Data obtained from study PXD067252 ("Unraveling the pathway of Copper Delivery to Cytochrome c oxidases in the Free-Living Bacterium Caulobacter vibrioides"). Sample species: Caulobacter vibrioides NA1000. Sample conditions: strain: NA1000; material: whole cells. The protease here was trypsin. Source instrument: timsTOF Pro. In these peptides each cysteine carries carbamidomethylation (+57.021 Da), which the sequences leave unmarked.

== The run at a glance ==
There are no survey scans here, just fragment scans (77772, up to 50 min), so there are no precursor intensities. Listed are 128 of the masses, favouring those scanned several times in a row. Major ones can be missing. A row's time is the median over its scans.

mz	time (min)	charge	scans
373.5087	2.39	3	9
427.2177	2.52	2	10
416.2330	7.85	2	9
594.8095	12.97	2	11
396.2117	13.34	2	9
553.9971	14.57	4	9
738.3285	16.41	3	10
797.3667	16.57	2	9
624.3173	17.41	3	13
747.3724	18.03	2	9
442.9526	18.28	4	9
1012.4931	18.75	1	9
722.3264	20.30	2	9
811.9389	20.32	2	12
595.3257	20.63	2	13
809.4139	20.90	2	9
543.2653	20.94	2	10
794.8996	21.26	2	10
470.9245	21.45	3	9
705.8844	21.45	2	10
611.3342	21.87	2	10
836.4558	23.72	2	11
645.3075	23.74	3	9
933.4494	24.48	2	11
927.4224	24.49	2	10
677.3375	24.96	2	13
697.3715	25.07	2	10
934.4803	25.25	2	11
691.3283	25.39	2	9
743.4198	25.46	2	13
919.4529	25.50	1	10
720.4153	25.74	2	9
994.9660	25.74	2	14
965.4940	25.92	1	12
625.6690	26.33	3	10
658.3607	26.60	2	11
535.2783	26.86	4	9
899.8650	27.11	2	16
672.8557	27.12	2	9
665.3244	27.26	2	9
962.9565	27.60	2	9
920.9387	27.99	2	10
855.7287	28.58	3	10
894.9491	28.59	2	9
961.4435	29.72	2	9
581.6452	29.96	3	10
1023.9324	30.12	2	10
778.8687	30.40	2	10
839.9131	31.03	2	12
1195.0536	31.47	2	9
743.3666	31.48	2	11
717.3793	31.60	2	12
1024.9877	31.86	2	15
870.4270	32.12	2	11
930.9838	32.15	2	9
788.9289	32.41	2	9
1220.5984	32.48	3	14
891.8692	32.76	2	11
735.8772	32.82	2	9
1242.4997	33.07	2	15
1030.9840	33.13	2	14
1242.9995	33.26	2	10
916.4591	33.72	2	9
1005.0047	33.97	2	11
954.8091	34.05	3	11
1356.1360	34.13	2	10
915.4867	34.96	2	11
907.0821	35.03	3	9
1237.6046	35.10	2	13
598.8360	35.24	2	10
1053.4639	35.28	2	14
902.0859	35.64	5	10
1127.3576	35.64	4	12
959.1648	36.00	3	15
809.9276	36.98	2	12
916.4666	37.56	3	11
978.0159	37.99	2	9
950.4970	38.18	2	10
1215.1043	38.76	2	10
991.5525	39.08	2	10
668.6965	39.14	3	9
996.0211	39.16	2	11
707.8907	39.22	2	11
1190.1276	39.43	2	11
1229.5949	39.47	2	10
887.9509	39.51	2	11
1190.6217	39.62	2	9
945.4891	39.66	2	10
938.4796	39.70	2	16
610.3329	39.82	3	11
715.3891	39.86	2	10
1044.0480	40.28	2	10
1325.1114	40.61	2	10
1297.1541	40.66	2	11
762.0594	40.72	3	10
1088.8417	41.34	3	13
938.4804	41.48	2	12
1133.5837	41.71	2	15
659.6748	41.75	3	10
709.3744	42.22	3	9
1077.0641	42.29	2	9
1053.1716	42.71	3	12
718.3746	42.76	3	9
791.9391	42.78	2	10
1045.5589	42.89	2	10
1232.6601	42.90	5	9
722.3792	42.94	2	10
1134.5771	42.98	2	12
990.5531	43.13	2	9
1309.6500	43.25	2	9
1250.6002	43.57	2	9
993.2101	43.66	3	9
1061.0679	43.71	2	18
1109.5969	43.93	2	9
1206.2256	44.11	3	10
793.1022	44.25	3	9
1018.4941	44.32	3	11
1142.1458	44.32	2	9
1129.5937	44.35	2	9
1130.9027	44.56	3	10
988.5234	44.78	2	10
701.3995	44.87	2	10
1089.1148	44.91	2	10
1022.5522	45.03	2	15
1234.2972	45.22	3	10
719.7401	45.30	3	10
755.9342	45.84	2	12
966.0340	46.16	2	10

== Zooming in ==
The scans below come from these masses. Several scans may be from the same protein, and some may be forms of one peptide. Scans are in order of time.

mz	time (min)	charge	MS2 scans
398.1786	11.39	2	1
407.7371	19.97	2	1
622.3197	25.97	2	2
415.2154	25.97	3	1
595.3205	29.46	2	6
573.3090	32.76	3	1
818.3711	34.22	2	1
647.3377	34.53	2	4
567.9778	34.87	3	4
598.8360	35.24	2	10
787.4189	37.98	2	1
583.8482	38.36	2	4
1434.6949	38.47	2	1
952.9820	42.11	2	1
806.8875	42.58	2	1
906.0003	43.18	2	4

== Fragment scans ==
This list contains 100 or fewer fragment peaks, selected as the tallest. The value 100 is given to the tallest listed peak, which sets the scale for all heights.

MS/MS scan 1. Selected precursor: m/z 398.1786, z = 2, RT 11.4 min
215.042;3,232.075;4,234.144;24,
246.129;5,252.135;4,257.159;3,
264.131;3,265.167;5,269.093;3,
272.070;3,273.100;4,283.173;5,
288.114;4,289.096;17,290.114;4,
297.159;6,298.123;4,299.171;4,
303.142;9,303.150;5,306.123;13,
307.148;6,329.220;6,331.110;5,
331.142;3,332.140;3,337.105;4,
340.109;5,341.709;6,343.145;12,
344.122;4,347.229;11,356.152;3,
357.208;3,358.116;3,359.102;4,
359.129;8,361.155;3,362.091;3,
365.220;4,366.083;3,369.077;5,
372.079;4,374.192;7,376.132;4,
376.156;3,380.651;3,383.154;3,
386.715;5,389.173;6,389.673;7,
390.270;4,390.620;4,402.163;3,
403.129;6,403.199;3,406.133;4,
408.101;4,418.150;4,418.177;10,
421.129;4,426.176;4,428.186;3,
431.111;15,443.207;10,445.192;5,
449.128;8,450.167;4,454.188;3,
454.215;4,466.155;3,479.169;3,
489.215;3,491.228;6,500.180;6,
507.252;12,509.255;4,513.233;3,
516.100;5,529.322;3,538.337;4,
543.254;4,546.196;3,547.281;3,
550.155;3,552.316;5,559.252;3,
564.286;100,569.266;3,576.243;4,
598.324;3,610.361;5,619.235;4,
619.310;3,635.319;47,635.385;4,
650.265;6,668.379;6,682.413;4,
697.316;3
Peak assignments:
234.144: y2 +SK
347.229: y3 +I
564.286: y5 +GC
635.319: y6 +A
232.075: b2 +CA
289.096: b3 +G
449.128: b4 +C
329.220: y3-H2O
389.173: p-H2O^2
331.142: GCI internal
343.145: CIS-H2O internal
361.155: CIS internal
418.177: GCIS internal
Possible sequences:
  CAGCISK, 95%
Source protein: E1-E2 cation pump ATPase fixI (fixI, A0A0H3C6P0)

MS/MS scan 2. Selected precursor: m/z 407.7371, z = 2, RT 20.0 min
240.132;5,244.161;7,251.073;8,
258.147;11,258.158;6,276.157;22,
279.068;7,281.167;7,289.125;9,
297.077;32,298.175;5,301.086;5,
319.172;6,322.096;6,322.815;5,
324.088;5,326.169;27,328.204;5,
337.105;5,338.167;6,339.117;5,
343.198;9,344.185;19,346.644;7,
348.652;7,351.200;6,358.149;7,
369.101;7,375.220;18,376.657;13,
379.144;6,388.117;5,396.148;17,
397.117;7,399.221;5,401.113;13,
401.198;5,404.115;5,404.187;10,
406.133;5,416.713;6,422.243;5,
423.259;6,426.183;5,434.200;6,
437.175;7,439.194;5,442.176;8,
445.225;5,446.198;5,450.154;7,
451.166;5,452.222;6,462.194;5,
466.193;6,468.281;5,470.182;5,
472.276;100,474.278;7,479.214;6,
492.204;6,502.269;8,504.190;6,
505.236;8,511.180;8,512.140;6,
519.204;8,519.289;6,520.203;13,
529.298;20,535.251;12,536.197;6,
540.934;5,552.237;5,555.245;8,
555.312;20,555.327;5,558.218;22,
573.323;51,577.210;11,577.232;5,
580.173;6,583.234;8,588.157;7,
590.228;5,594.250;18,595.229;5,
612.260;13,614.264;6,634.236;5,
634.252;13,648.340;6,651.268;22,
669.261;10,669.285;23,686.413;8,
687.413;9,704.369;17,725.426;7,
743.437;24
Peak assignments:
276.157: y2 +EK
375.220: y3 +V
472.276: y4 +P
573.323: y5 +T
686.413: y6 +L
743.437: y7 +G
343.198: b4
258.147: y2-H2O
555.312: y5-H2O
725.426: y7-H2O
422.243: b5-H2O
399.221: p-NH3^2
298.175: TPV internal
326.169: PVE internal
Possible sequences:
  AGLTPVEK, 99%
Source protein: E1-E2 cation pump ATPase fixI (fixI, A0A0H3C6P0)

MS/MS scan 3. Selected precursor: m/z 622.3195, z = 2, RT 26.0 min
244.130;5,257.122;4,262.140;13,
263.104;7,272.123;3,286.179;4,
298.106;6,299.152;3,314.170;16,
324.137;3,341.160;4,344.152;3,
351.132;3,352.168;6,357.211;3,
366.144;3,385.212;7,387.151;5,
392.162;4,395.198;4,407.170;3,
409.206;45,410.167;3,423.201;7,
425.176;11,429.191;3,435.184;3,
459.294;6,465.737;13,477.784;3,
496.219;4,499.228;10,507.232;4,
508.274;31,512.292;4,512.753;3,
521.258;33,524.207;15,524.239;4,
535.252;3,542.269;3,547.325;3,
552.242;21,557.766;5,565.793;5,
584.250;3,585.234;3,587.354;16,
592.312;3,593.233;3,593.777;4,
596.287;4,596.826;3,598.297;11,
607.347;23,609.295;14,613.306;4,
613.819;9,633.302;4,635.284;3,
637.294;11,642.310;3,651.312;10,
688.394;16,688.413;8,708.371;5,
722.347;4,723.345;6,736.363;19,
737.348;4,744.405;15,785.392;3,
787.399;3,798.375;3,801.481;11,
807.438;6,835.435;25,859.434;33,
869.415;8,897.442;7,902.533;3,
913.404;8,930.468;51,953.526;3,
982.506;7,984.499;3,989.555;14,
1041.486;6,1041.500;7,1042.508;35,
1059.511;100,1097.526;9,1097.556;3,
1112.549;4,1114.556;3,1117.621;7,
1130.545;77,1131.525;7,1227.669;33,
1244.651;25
Peak assignments:
262.140: y2 +DK
409.206: y3 +F
508.274: y4 +V
607.347: y5 +V
744.405: y6 +H
859.434: y7 +D
930.468: y8 +A
465.737: y8^2
1059.511: y9 +E
1130.545: y10 +A
314.170: b3 +LAE
385.212: b4 +A
637.294: b6 +DH
736.363: b7 +V
835.435: b8 +V
982.506: b9 +F
1097.526: b10 +D
244.130: y2-H2O
1041.500: y9-H2O
521.258: y9-H2O^2
1112.549: y10-H2O
286.179: a3
357.211: a4
609.295: a6
708.371: a7
807.438: a8
613.306: p-H2O^2
263.104: FD internal
272.123: AEA internal
387.151: AEAD internal
423.201: ADHV internal
Possible sequences:
  LAEADHVVFDK, 99%
Source protein: E1-E2 cation pump ATPase fixI (fixI, A0A0H3C6P0)

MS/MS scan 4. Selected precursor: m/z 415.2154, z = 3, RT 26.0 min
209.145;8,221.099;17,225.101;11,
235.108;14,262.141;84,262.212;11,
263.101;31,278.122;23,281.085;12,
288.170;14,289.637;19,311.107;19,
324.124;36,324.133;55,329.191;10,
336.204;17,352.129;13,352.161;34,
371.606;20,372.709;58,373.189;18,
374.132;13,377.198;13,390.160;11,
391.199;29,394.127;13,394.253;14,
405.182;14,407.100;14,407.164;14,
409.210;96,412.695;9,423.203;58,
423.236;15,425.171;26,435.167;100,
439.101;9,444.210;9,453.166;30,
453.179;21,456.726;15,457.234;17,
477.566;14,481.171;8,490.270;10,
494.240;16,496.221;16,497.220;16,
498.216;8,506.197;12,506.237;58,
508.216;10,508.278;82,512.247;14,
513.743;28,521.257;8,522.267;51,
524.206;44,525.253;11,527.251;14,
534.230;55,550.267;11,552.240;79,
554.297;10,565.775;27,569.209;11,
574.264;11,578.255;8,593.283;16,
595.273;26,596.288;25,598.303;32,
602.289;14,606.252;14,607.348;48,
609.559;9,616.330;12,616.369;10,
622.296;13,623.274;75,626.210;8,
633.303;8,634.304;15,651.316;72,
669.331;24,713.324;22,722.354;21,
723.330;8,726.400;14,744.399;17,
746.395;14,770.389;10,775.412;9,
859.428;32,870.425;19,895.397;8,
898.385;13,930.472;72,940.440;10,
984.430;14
The same neutral mass as scan 3, in a different charge state and at about the same time. Shared peaks include that scan's y2, y3, y4, y5, y6, y7 and y8.
Peak assignments:
262.141: y2 +DK
409.210: y3 +F
508.278: y4 +V
607.348: y5 +V
744.399: y6 +H
372.709: y6^2
859.428: y7 +D
930.472: y8 +A
565.775: y10^2 +AE
391.199: y3-H2O
490.270: y4-H2O
726.400: y6-H2O
521.257: y9-H2O^2
324.133: ADH internal
336.204: HVV internal
352.161: DHV internal
423.203: ADHV internal
Possible sequences:
  LAEADHVVFDK, 99%
Source protein: E1-E2 cation pump ATPase fixI (fixI, A0A0H3C6P0)

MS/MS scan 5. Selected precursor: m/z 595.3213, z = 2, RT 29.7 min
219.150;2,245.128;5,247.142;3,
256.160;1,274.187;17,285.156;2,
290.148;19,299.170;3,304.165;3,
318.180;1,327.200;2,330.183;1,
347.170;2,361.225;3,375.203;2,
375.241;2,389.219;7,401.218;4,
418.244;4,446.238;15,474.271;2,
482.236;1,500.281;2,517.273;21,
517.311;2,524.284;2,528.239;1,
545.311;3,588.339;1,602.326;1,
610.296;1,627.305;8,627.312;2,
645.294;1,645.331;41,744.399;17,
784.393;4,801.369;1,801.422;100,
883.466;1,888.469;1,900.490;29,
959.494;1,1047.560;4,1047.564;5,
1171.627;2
Peak assignments:
274.187: y2 +VR
517.273: y5 +AGD
645.331: y6 +Q
401.218: y8^2 +GV
900.490: y9 +V
1047.560: y10 +F
524.284: y10^2
290.148: b3 +AAF
389.219: b4 +V
446.238: b5 +G
545.311: b6 +V
744.399: b8 +QA
801.422: b9 +G
627.312: y6-H2O
883.466: y9-NH3
784.393: b9-NH3
361.225: a4
418.244: a5
517.311: a6
219.150: FV-CO internal
247.142: FV internal
285.156: GVQ internal
299.170: VQA internal
304.165: FVG internal
318.180: AFV internal
375.203: AFVG internal
Possible sequences:
  AAFVGVQAGDVR, 99%
Source protein: E1-E2 cation pump ATPase fixI (fixI, A0A0H3C6P0)

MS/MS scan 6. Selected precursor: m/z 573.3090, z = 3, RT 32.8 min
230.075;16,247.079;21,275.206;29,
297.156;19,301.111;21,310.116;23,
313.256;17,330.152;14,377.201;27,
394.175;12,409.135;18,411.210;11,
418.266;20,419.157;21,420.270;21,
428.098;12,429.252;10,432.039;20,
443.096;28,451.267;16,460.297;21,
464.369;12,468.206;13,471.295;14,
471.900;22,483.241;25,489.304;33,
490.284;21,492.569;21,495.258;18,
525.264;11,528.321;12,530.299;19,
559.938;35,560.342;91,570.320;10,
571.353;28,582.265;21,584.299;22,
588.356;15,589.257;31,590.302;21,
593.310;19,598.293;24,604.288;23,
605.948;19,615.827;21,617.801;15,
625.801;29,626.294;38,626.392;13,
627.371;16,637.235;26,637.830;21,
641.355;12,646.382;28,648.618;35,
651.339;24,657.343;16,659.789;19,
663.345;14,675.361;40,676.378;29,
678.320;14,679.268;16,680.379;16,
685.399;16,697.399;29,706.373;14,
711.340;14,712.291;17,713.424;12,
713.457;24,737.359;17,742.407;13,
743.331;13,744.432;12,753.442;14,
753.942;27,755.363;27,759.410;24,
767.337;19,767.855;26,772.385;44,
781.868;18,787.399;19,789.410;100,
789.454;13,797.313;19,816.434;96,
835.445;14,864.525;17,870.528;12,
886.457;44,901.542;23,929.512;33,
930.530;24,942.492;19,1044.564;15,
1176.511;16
Peak assignments:
418.266: y4
489.304: y5 +A
560.342: y6 +A
675.361: y7 +D
789.410: y8 +N
615.827: y13^2
759.410: b7
816.434: b8 +G
929.512: b9 +L
471.295: y5-H2O
772.385: y8-NH3
942.492: y10-NH3
737.359: y15-NH3^2
313.256: a3
419.157: M[+15.9949]VGD internal
Possible sequences:
  KVLM[+15.9949]VGDGLNDAAALSK, 99%
Source protein: E1-E2 cation pump ATPase fixI (fixI, A0A0H3C6P0)

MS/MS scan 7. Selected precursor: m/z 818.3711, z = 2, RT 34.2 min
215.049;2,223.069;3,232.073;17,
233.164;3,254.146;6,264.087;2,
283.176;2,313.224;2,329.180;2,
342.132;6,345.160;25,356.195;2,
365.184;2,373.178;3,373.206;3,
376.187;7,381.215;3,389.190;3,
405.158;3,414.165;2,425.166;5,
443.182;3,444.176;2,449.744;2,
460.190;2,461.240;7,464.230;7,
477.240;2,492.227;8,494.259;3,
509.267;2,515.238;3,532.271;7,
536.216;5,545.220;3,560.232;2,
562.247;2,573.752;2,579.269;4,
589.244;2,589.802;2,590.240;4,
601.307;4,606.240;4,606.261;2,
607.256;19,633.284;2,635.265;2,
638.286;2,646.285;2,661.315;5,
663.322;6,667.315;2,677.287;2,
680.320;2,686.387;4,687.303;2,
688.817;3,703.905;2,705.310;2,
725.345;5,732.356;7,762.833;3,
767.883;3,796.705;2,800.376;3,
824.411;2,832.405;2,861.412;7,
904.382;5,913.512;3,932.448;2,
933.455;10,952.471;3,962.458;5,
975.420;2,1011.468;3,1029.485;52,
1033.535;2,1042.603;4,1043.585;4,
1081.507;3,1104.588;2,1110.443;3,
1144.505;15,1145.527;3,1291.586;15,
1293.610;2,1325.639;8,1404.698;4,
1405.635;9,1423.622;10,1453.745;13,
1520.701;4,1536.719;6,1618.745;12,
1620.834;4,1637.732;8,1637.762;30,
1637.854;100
Peak assignments:
461.240: y4
532.271: y5 +A
661.315: y6 +E
732.356: y7 +A
932.448: y9 +AE
1029.485: y10 +P
515.238: y10^2
1144.505: y11 +D
1291.586: y12 +F
646.285: y12^2
232.073: b2 +AC
345.160: b3 +L
492.227: b4 +F
607.256: b5 +D
904.382: b8 +PAE
975.420: b9 +A
373.178: y3-NH3
1011.468: y10-H2O
589.244: b5-H2O
464.230: a4
376.187: LFD internal
536.216: CLFD internal
Possible sequences:
  ACLFDPAEAEAAQDK, 99%
Source protein: E1-E2 cation pump ATPase fixI (fixI, A0A0H3C6P0)

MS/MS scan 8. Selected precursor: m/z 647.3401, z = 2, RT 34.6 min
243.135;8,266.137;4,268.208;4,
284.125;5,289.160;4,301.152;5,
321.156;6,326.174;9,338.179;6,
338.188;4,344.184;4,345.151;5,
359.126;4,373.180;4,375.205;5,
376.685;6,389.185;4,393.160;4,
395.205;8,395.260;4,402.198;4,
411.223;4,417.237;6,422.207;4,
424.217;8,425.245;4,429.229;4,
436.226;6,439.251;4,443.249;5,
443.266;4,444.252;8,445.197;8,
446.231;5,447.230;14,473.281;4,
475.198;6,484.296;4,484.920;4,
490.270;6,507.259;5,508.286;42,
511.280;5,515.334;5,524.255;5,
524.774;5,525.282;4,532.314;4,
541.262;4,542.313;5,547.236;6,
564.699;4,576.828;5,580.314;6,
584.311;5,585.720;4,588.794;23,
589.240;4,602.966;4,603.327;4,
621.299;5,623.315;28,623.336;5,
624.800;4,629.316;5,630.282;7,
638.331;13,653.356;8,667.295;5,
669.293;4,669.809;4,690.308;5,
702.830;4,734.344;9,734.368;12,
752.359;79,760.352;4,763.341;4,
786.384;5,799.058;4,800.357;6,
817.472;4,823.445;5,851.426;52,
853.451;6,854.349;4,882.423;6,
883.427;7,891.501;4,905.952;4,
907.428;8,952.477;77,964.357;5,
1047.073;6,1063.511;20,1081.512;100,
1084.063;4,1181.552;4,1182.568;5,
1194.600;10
Peak assignments:
338.179: y2 +YR
395.205: y3 +G
508.286: y4 +L
623.315: y5 +D
752.359: y6 +E
376.685: y6^2
851.426: y7 +V
952.477: y8 +T
1081.512: y9 +E
541.262: y9^2
1194.600: y10 +L
443.249: b4
542.313: b5 +V
786.384: b7 +ED
321.156: y2-NH3
734.344: y6-H2O
1063.511: y9-H2O
588.794: y10-H2O^2
425.245: b4-H2O
653.356: b6-H2O
638.331: p-H2O^2
243.135: LE internal
344.184: LET internal
Possible sequences:
  VLETVEDLGYR, 99%
Source protein: E1-E2 cation pump ATPase fixI (fixI, A0A0H3C6P0)

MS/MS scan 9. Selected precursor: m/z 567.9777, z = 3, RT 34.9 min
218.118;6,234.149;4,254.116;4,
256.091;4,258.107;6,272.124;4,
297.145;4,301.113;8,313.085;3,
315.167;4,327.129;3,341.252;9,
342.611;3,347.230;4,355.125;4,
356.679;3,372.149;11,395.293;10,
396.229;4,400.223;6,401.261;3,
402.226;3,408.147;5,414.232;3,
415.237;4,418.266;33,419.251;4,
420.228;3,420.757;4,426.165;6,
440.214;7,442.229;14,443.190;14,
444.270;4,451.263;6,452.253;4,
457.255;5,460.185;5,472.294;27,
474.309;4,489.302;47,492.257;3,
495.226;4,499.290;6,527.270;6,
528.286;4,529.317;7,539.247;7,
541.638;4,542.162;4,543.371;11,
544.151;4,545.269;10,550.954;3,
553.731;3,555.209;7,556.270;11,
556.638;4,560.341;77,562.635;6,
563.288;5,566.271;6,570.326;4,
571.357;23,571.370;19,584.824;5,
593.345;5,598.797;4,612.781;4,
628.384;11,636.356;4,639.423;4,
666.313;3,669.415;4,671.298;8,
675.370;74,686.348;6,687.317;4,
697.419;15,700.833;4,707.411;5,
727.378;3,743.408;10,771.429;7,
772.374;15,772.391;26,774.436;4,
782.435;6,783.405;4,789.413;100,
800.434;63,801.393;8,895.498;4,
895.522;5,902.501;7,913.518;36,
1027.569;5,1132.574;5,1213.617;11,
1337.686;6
Compared with scan 6, this peptide measures about 15.99 Da lighter. The peaks in common include that scan's y4, y5, y6, y7 and y8. Moved by the same mass: scan 6's b7 to 743.408, b8 to 800.434, b9 to 913.518.
Peak assignments:
234.149: y2 +SK
347.230: y3 +L
418.266: y4 +A
489.302: y5 +A
560.341: y6 +A
675.370: y7 +D
789.413: y8 +N
902.501: y9 +L
492.257: y15^3
341.252: b3 +KVL
472.294: b4 +M
571.370: b5 +V
628.384: b6 +G
743.408: b7 +D
800.434: b8 +G
913.518: b9 +L
457.255: b9^2
1027.569: b10 +N
1213.617: b12 +DA
772.391: y8-NH3
782.435: b8-H2O
783.405: b8-NH3
895.498: b9-H2O
563.288: b11-NH3^2
598.797: b12-NH3^2
1337.686: b14-H2O
543.371: a5
258.107: DAA internal
272.124: VGD internal
301.113: NDA internal
372.149: NDAA internal
Possible sequences:
  KVLMVGDGLNDAAALSK, 99%
Source protein: E1-E2 cation pump ATPase fixI (fixI, A0A0H3C6P0)

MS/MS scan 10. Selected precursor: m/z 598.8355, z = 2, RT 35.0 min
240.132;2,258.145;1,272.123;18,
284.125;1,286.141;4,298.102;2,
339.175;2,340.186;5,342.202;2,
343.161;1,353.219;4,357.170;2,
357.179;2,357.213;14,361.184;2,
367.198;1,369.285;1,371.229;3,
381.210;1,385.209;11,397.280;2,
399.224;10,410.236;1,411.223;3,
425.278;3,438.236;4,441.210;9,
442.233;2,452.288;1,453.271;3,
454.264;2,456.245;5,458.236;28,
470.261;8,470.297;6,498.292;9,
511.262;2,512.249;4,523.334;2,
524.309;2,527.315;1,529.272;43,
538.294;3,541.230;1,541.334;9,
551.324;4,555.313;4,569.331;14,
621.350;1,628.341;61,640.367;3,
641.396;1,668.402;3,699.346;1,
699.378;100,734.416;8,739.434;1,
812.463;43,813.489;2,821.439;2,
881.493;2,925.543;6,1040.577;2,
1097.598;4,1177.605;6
Peak assignments:
361.184: y3 +GER
458.236: y4 +P
529.272: y5 +A
628.341: y6 +V
699.378: y7 +A
812.463: y8 +L
925.543: y9 +L
1040.577: y10 +D
1097.598: y11 +G
272.123: b3 +VGD
385.209: b4 +L
498.292: b5 +L
569.331: b6 +A
668.402: b7 +V
739.434: b8 +A
441.210: y4-NH3
511.262: y5-H2O
512.249: y5-NH3
367.198: b4-H2O
551.324: b6-H2O
357.213: a4
470.297: a5
541.334: a6
284.125: PGE internal
286.141: GDL internal
342.202: DLL internal
397.280: LLAV internal
399.224: GDLL internal
Possible sequences:
  VGDLLAVAPGER, 99%
Source protein: E1-E2 cation pump ATPase fixI (fixI, A0A0H3C6P0)

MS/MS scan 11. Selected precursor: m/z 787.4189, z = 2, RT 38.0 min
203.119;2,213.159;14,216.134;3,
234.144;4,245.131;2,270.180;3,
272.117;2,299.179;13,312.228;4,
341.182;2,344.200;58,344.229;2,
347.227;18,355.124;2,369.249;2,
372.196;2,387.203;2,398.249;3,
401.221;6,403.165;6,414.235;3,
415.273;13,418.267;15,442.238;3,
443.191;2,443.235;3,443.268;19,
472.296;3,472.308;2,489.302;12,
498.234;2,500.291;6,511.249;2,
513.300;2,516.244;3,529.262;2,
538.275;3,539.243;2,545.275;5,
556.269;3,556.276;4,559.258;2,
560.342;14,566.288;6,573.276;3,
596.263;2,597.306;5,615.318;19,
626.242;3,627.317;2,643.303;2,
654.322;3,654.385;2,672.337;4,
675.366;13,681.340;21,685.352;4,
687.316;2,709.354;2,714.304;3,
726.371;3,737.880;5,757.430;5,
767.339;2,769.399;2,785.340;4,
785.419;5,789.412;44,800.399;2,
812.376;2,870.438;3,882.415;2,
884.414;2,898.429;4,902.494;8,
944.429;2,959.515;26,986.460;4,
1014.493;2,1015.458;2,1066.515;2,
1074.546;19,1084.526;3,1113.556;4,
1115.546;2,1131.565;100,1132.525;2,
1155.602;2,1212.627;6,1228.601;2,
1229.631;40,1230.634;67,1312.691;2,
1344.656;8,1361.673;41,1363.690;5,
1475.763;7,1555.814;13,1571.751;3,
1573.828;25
Against scan 9, the neutral mass is about 128.09 Da lighter. The peaks in common include scan 9's y2, y3, y4, y5, y6, y7, y8 and y9. Moved by the same mass: scan 9's b3 to 213.159 (b2 here), b4 to 344.200 (b3 here), b6 to 500.291 (b5 here), b7 to 615.318 (b6 here), b8 to 672.337 (b7 here).
Peak assignments:
234.144: y2 +SK
347.227: y3 +L
418.267: y4 +A
489.302: y5 +A
560.342: y6 +A
675.366: y7 +D
789.412: y8 +N
902.494: y9 +L
959.515: y10 +G
1074.546: y11 +D
1131.565: y12 +G
566.288: y12^2
1230.634: y13 +V
1361.673: y14 +M
681.340: y14^2
737.880: y15^2 +L
213.159: b2 +VL
344.200: b3 +M
443.268: b4 +V
500.291: b5 +G
615.318: b6 +D
672.337: b7 +G
785.419: b8 +L
1014.493: b10 +ND
216.134: y2-H2O
443.235: y9-NH3^2
529.262: y11-NH3^2
1113.556: y12-H2O
1212.627: y13-H2O
1344.656: y14-NH3
597.306: b6-H2O
654.322: b7-H2O
415.273: a4
472.296: a5
757.430: a8
1573.828: p
245.131: LM internal
401.221: LMVG internal
403.165: MVGD internal
Possible sequences:
  VLMVGDGLNDAAALSK, 99%
Source protein: E1-E2 cation pump ATPase fixI (fixI, A0A0H3C6P0)

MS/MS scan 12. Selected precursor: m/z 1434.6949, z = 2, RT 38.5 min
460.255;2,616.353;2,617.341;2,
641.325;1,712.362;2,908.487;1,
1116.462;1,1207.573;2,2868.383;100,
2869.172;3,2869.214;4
Peak assignments:
460.255: y4
616.353: y6 +GV
712.362: b9
908.487: b11 +PV
2868.383: p
Possible sequences:
  ALAAEAGAGPVAQDCVETAGQGVEGVIDGR, 60%
  something unlisted, 40%
Source protein: E1-E2 cation pump ATPase fixI (fixI, A0A0H3C6P0), if the peptide is right

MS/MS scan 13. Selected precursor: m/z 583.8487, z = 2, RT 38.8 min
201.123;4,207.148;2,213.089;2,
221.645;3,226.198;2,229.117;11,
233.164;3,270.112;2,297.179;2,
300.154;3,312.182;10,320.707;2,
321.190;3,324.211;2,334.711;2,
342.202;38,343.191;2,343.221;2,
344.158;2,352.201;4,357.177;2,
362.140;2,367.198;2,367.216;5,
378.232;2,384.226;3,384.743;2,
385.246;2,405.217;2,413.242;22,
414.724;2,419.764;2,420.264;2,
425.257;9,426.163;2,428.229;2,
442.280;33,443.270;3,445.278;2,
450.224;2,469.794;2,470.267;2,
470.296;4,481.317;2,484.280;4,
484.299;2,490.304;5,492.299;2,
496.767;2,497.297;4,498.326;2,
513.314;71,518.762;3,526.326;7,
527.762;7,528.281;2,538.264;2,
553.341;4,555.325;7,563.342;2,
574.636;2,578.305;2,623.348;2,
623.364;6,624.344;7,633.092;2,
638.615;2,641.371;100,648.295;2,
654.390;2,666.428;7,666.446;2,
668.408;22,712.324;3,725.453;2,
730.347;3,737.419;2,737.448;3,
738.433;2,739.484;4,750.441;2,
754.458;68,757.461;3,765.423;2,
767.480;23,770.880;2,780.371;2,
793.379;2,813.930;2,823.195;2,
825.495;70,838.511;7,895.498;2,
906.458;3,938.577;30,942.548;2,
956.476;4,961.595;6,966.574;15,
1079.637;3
Peak assignments:
442.280: y4
513.314: y5 +A
641.371: y6 +Q
321.190: y6^2
754.458: y7 +L
825.495: y8 +A
938.577: y9 +L
469.794: y9^2
229.117: b2 +DL
342.202: b3 +L
413.242: b4 +A
526.326: b5 +L
654.390: b6 +Q
425.257: y4-NH3
624.344: y6-NH3
737.419: y7-NH3
201.123: a2
385.246: a4
498.326: a5
384.226: ALQA internal
Possible sequences:
  DLLALQAPVAR, 99%
Source protein: E1-E2 cation pump ATPase fixI (fixI, A0A0H3C6P0)

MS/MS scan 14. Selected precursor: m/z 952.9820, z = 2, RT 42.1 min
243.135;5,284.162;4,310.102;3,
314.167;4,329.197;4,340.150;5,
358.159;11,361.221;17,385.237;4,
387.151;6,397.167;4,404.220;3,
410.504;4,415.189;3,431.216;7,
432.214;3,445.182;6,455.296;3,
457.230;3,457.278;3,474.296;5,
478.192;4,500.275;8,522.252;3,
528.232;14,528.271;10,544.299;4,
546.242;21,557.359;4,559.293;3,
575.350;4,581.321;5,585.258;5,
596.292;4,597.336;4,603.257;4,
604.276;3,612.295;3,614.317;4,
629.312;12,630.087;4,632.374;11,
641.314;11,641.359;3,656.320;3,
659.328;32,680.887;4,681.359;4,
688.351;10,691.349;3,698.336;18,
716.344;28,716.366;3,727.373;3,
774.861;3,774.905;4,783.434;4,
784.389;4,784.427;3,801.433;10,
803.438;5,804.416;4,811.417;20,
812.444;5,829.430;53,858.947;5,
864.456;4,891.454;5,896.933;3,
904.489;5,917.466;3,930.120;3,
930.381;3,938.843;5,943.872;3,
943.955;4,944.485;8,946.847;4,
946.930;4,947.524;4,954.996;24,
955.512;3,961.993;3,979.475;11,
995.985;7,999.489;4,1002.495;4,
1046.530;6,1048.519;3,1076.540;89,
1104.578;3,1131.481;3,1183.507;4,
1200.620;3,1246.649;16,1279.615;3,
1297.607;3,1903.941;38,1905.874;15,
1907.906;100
Peak assignments: none made
Possible sequences: not identified

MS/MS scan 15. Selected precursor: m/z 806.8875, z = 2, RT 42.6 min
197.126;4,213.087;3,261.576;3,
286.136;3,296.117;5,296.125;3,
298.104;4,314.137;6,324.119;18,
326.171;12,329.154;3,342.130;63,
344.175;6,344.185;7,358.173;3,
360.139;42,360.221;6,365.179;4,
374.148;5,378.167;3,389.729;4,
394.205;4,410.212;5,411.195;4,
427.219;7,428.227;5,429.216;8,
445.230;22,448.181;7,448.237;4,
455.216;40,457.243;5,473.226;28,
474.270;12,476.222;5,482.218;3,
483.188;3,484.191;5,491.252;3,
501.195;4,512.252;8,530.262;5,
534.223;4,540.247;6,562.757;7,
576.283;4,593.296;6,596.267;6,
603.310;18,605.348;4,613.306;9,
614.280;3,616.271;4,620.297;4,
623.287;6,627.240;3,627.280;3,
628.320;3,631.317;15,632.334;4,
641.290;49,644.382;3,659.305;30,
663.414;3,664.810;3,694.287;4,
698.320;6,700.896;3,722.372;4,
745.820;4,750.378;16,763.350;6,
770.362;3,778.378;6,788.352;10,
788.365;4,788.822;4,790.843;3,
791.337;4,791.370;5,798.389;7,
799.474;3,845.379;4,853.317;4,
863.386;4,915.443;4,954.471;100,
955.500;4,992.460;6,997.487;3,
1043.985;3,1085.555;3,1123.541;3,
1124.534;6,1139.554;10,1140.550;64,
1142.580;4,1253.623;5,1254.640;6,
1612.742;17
Peak assignments:
360.221: y3 +NVK
474.270: y4 +N
603.310: y5 +E
750.378: y6 +F
954.471: y8 +FG
1140.550: y9 +W
1253.623: y10 +L
360.139: b3 +ETE
473.226: b4 +L
659.305: b5 +W
863.386: b7 +FG
457.243: y4-NH3
213.087: b2-H2O
342.130: b3-H2O
455.216: b4-H2O
641.290: b5-H2O
788.365: b6-H2O
845.379: b7-H2O
992.460: b8-H2O
445.230: a4
326.171: TEL-H2O internal
344.185: TEL internal
429.216: ELW internal
448.181: GFEN internal
530.262: TELW internal
576.283: ELWF internal
Possible sequences:
  ETELWFGFENNVK, 99%
Source protein: E1-E2 cation pump ATPase fixI (fixI, A0A0H3C6P0)

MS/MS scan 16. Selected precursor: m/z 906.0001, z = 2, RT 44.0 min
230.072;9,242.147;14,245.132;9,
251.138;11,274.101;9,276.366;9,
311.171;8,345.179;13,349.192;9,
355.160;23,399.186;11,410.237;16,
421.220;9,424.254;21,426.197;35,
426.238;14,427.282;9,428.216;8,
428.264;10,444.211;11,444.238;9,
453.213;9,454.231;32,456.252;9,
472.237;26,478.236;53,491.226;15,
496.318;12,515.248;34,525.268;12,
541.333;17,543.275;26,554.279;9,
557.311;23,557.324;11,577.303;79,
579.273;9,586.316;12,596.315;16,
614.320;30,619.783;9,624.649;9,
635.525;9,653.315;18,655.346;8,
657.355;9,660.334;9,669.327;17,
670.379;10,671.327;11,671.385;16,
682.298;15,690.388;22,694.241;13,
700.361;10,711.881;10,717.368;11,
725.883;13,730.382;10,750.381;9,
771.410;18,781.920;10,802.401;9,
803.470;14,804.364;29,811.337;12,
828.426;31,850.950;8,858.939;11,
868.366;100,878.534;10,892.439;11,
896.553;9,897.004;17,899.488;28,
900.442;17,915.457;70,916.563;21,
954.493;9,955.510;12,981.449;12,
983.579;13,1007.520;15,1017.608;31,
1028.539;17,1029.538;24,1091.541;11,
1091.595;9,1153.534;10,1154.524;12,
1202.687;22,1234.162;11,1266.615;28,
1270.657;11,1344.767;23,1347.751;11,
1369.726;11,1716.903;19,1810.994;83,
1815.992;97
Peak assignments:
428.264: y4
557.311: y5 +E
771.410: y7 +DV
828.426: y8 +G
915.457: y9 +S
1028.539: y10 +L
1270.657: y12 +EI
1369.726: y13 +V
242.147: b3 +ALG
541.333: b6 +LSV
670.379: b7 +E
896.553: b9 +IL
983.579: b10 +S
424.254: b5-H2O
878.534: b9-H2O
897.004: p-H2O^2
1810.994: p
Possible sequences:
  ALGLSVEILSGDVEGPVR, 99%
Source protein: E1-E2 cation pump ATPase fixI (fixI, A0A0H3C6P0)
Looks chimeric with: LAGGETVQDHLTNLIATIGENM[+15.9949]M[+15.9949]VR/3 at m/z 905.79, with b5 428.216, y5 682.298, y7 868.366, y8 981.449, y10 1153.534, y11 1266.615

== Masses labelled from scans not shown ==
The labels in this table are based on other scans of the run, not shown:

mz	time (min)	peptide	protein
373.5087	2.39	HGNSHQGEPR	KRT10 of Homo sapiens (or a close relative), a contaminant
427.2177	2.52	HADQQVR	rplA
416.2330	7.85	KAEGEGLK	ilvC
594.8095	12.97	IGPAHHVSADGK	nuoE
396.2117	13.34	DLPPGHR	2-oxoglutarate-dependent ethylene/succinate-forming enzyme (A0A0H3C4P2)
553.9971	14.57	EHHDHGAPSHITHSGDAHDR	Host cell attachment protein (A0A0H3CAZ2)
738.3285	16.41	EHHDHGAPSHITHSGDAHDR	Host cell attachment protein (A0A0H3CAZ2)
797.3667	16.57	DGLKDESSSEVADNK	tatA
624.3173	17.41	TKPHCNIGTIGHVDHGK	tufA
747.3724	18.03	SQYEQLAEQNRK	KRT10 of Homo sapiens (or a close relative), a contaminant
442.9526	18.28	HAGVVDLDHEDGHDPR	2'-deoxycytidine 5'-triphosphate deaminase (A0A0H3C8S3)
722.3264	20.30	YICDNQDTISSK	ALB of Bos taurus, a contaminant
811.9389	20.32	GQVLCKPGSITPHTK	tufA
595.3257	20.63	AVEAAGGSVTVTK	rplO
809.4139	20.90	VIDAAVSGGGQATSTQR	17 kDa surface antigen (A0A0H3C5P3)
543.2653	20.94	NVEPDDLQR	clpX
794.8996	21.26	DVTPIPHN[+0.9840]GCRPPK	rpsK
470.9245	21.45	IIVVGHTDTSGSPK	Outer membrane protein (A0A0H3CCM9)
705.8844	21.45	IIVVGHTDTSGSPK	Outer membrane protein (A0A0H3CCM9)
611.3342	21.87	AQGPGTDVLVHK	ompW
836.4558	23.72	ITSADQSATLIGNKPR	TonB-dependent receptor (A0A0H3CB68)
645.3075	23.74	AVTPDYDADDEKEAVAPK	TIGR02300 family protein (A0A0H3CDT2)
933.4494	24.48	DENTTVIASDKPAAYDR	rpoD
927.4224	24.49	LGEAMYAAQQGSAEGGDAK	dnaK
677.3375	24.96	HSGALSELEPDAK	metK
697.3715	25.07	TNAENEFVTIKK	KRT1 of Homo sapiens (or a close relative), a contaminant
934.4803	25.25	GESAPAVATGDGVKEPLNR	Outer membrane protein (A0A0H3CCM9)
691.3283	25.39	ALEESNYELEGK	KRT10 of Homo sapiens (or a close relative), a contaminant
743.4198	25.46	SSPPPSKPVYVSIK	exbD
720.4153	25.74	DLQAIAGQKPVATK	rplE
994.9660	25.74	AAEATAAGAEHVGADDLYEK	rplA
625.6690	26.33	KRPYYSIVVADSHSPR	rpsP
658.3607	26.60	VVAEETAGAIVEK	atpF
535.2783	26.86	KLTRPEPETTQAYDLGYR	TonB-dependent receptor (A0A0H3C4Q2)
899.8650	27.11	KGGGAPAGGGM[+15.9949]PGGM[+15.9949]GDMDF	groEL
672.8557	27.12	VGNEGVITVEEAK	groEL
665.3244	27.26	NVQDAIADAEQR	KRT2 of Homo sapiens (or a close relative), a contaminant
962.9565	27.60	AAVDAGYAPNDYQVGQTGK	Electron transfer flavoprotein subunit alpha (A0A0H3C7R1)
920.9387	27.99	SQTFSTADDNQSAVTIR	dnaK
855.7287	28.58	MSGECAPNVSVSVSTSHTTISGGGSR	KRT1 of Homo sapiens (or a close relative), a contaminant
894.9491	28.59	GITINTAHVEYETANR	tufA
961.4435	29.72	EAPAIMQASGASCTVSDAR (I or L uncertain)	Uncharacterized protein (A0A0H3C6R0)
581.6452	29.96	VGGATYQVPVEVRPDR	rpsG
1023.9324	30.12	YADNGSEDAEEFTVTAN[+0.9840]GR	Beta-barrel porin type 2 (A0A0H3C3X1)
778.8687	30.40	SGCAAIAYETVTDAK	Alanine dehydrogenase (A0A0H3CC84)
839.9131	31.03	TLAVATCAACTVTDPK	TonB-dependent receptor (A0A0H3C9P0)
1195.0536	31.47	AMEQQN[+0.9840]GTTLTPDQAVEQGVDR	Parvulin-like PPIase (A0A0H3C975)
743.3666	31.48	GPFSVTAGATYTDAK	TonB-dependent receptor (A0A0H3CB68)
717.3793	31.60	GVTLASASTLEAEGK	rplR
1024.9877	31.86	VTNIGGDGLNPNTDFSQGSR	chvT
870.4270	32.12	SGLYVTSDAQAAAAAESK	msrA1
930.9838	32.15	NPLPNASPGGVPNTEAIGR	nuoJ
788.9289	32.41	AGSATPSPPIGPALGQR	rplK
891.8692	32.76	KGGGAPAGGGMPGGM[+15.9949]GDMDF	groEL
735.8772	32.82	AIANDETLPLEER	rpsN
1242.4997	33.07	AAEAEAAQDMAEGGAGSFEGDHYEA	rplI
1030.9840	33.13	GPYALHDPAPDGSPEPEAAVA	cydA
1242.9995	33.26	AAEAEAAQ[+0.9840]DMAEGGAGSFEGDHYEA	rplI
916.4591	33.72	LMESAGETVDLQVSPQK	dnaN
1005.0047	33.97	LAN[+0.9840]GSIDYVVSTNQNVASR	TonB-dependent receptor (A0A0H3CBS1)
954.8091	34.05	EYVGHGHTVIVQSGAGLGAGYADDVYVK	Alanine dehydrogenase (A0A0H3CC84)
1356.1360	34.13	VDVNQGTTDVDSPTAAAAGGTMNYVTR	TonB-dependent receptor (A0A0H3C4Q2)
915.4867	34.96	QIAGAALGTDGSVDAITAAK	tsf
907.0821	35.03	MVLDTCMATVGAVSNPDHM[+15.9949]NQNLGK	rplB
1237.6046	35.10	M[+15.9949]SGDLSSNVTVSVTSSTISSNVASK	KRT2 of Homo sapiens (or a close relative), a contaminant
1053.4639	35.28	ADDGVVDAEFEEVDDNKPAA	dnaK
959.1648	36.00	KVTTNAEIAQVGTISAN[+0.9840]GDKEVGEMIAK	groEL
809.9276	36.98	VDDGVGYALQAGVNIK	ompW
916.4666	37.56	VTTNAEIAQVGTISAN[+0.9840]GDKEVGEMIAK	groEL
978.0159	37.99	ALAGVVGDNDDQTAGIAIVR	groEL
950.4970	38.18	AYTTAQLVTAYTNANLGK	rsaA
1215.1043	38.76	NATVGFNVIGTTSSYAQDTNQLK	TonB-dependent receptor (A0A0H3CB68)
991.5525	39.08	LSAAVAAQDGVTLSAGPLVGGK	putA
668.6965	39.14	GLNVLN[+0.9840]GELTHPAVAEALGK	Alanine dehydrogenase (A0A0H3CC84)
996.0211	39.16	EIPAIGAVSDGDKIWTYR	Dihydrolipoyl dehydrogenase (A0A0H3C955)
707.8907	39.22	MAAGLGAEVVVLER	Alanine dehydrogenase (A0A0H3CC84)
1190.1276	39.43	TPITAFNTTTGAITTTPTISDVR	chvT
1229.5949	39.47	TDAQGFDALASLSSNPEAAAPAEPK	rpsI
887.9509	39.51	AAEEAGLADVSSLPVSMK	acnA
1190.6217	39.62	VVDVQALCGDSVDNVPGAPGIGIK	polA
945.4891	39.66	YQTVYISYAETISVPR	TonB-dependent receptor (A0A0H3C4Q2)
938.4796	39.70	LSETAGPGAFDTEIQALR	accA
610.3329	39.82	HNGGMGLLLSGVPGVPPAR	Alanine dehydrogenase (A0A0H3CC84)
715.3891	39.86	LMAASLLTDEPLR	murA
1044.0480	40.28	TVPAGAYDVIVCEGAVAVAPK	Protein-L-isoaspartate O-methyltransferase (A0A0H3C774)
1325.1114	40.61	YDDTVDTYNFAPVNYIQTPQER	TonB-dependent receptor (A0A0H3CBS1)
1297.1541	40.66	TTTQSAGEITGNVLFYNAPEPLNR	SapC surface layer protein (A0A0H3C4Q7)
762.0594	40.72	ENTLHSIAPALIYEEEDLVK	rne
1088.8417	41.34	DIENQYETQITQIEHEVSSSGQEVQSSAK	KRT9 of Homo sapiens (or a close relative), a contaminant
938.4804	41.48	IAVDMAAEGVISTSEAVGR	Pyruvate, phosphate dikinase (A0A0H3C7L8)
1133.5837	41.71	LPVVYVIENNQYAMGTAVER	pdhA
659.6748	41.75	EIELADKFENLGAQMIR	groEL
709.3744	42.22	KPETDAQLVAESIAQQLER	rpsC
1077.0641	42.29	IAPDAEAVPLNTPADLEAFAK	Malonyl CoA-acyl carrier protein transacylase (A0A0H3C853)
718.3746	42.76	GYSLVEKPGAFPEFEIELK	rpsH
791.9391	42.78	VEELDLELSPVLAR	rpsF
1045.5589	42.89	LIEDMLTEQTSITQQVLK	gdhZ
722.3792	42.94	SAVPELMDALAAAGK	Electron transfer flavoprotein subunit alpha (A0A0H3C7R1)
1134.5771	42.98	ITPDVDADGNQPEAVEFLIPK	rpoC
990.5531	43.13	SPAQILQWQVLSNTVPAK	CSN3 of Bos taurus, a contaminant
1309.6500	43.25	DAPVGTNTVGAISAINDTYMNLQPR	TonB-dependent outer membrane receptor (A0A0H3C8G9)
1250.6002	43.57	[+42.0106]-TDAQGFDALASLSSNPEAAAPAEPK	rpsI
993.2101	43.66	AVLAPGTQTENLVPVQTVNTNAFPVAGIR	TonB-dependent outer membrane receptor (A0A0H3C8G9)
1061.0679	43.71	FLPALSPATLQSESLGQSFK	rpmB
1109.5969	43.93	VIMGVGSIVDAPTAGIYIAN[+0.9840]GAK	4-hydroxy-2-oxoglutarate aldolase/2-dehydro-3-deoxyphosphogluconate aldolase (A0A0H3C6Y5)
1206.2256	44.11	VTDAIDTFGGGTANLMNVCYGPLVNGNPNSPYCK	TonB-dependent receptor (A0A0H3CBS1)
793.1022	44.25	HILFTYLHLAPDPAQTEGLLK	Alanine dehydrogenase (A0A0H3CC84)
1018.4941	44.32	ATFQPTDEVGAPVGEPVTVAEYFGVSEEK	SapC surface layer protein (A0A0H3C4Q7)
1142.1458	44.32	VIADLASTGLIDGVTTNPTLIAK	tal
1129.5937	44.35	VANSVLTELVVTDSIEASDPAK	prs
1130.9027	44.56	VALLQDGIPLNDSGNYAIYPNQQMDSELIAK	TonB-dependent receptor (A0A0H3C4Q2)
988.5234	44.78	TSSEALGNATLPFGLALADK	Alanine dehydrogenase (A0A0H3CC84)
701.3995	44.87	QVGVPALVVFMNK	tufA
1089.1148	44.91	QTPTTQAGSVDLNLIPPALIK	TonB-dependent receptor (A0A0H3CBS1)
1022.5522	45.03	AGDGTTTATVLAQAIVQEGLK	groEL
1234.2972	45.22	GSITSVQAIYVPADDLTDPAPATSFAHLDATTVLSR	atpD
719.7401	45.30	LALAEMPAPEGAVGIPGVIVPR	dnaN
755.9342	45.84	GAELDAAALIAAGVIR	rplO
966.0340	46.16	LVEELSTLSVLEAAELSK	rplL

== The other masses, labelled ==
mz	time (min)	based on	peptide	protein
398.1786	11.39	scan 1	CAGCISK	fixI
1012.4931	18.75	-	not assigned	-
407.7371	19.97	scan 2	AGLTPVEK	fixI
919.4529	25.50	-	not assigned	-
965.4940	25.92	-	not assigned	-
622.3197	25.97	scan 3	LAEADHVVFDK	fixI
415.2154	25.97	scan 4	LAEADHVVFDK	fixI
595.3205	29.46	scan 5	AAFVGVQAGDVR	fixI
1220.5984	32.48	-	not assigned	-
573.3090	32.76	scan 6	KVLM[+15.9949]VGDGLNDAAALSK	fixI
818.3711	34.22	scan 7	ACLFDPAEAEAAQDK	fixI
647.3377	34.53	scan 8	VLETVEDLGYR	fixI
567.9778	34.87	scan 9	KVLMVGDGLNDAAALSK	fixI
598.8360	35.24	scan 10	VGDLLAVAPGER	fixI
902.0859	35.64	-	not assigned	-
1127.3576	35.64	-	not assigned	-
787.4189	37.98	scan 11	VLMVGDGLNDAAALSK	fixI
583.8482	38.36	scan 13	DLLALQAPVAR	fixI
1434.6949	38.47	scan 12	ALAAEAGAGPVAQDCVETAGQGVEGVIDGR (uncertain)	fixI, if the peptide is right
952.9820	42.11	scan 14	not assigned	-
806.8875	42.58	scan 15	ETELWFGFENNVK	fixI
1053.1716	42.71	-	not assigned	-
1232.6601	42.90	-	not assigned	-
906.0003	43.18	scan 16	ALGLSVEILSGDVEGPVR	fixI

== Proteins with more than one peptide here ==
- Scans 1, 2, 3, 4, 5, 6, 7, 8, 9, 10, 11, 13, 15 and 16: 12 peptides of E1-E2 cation pump ATPase fixI (fixI, A0A0H3C6P0). These scans cover residues 34-40, 77-102, 237-247, 264-275, 433-443, 515-539, 561-578, 591-598 and 611-627 of its 724 residues. Scan 12 may belong here too.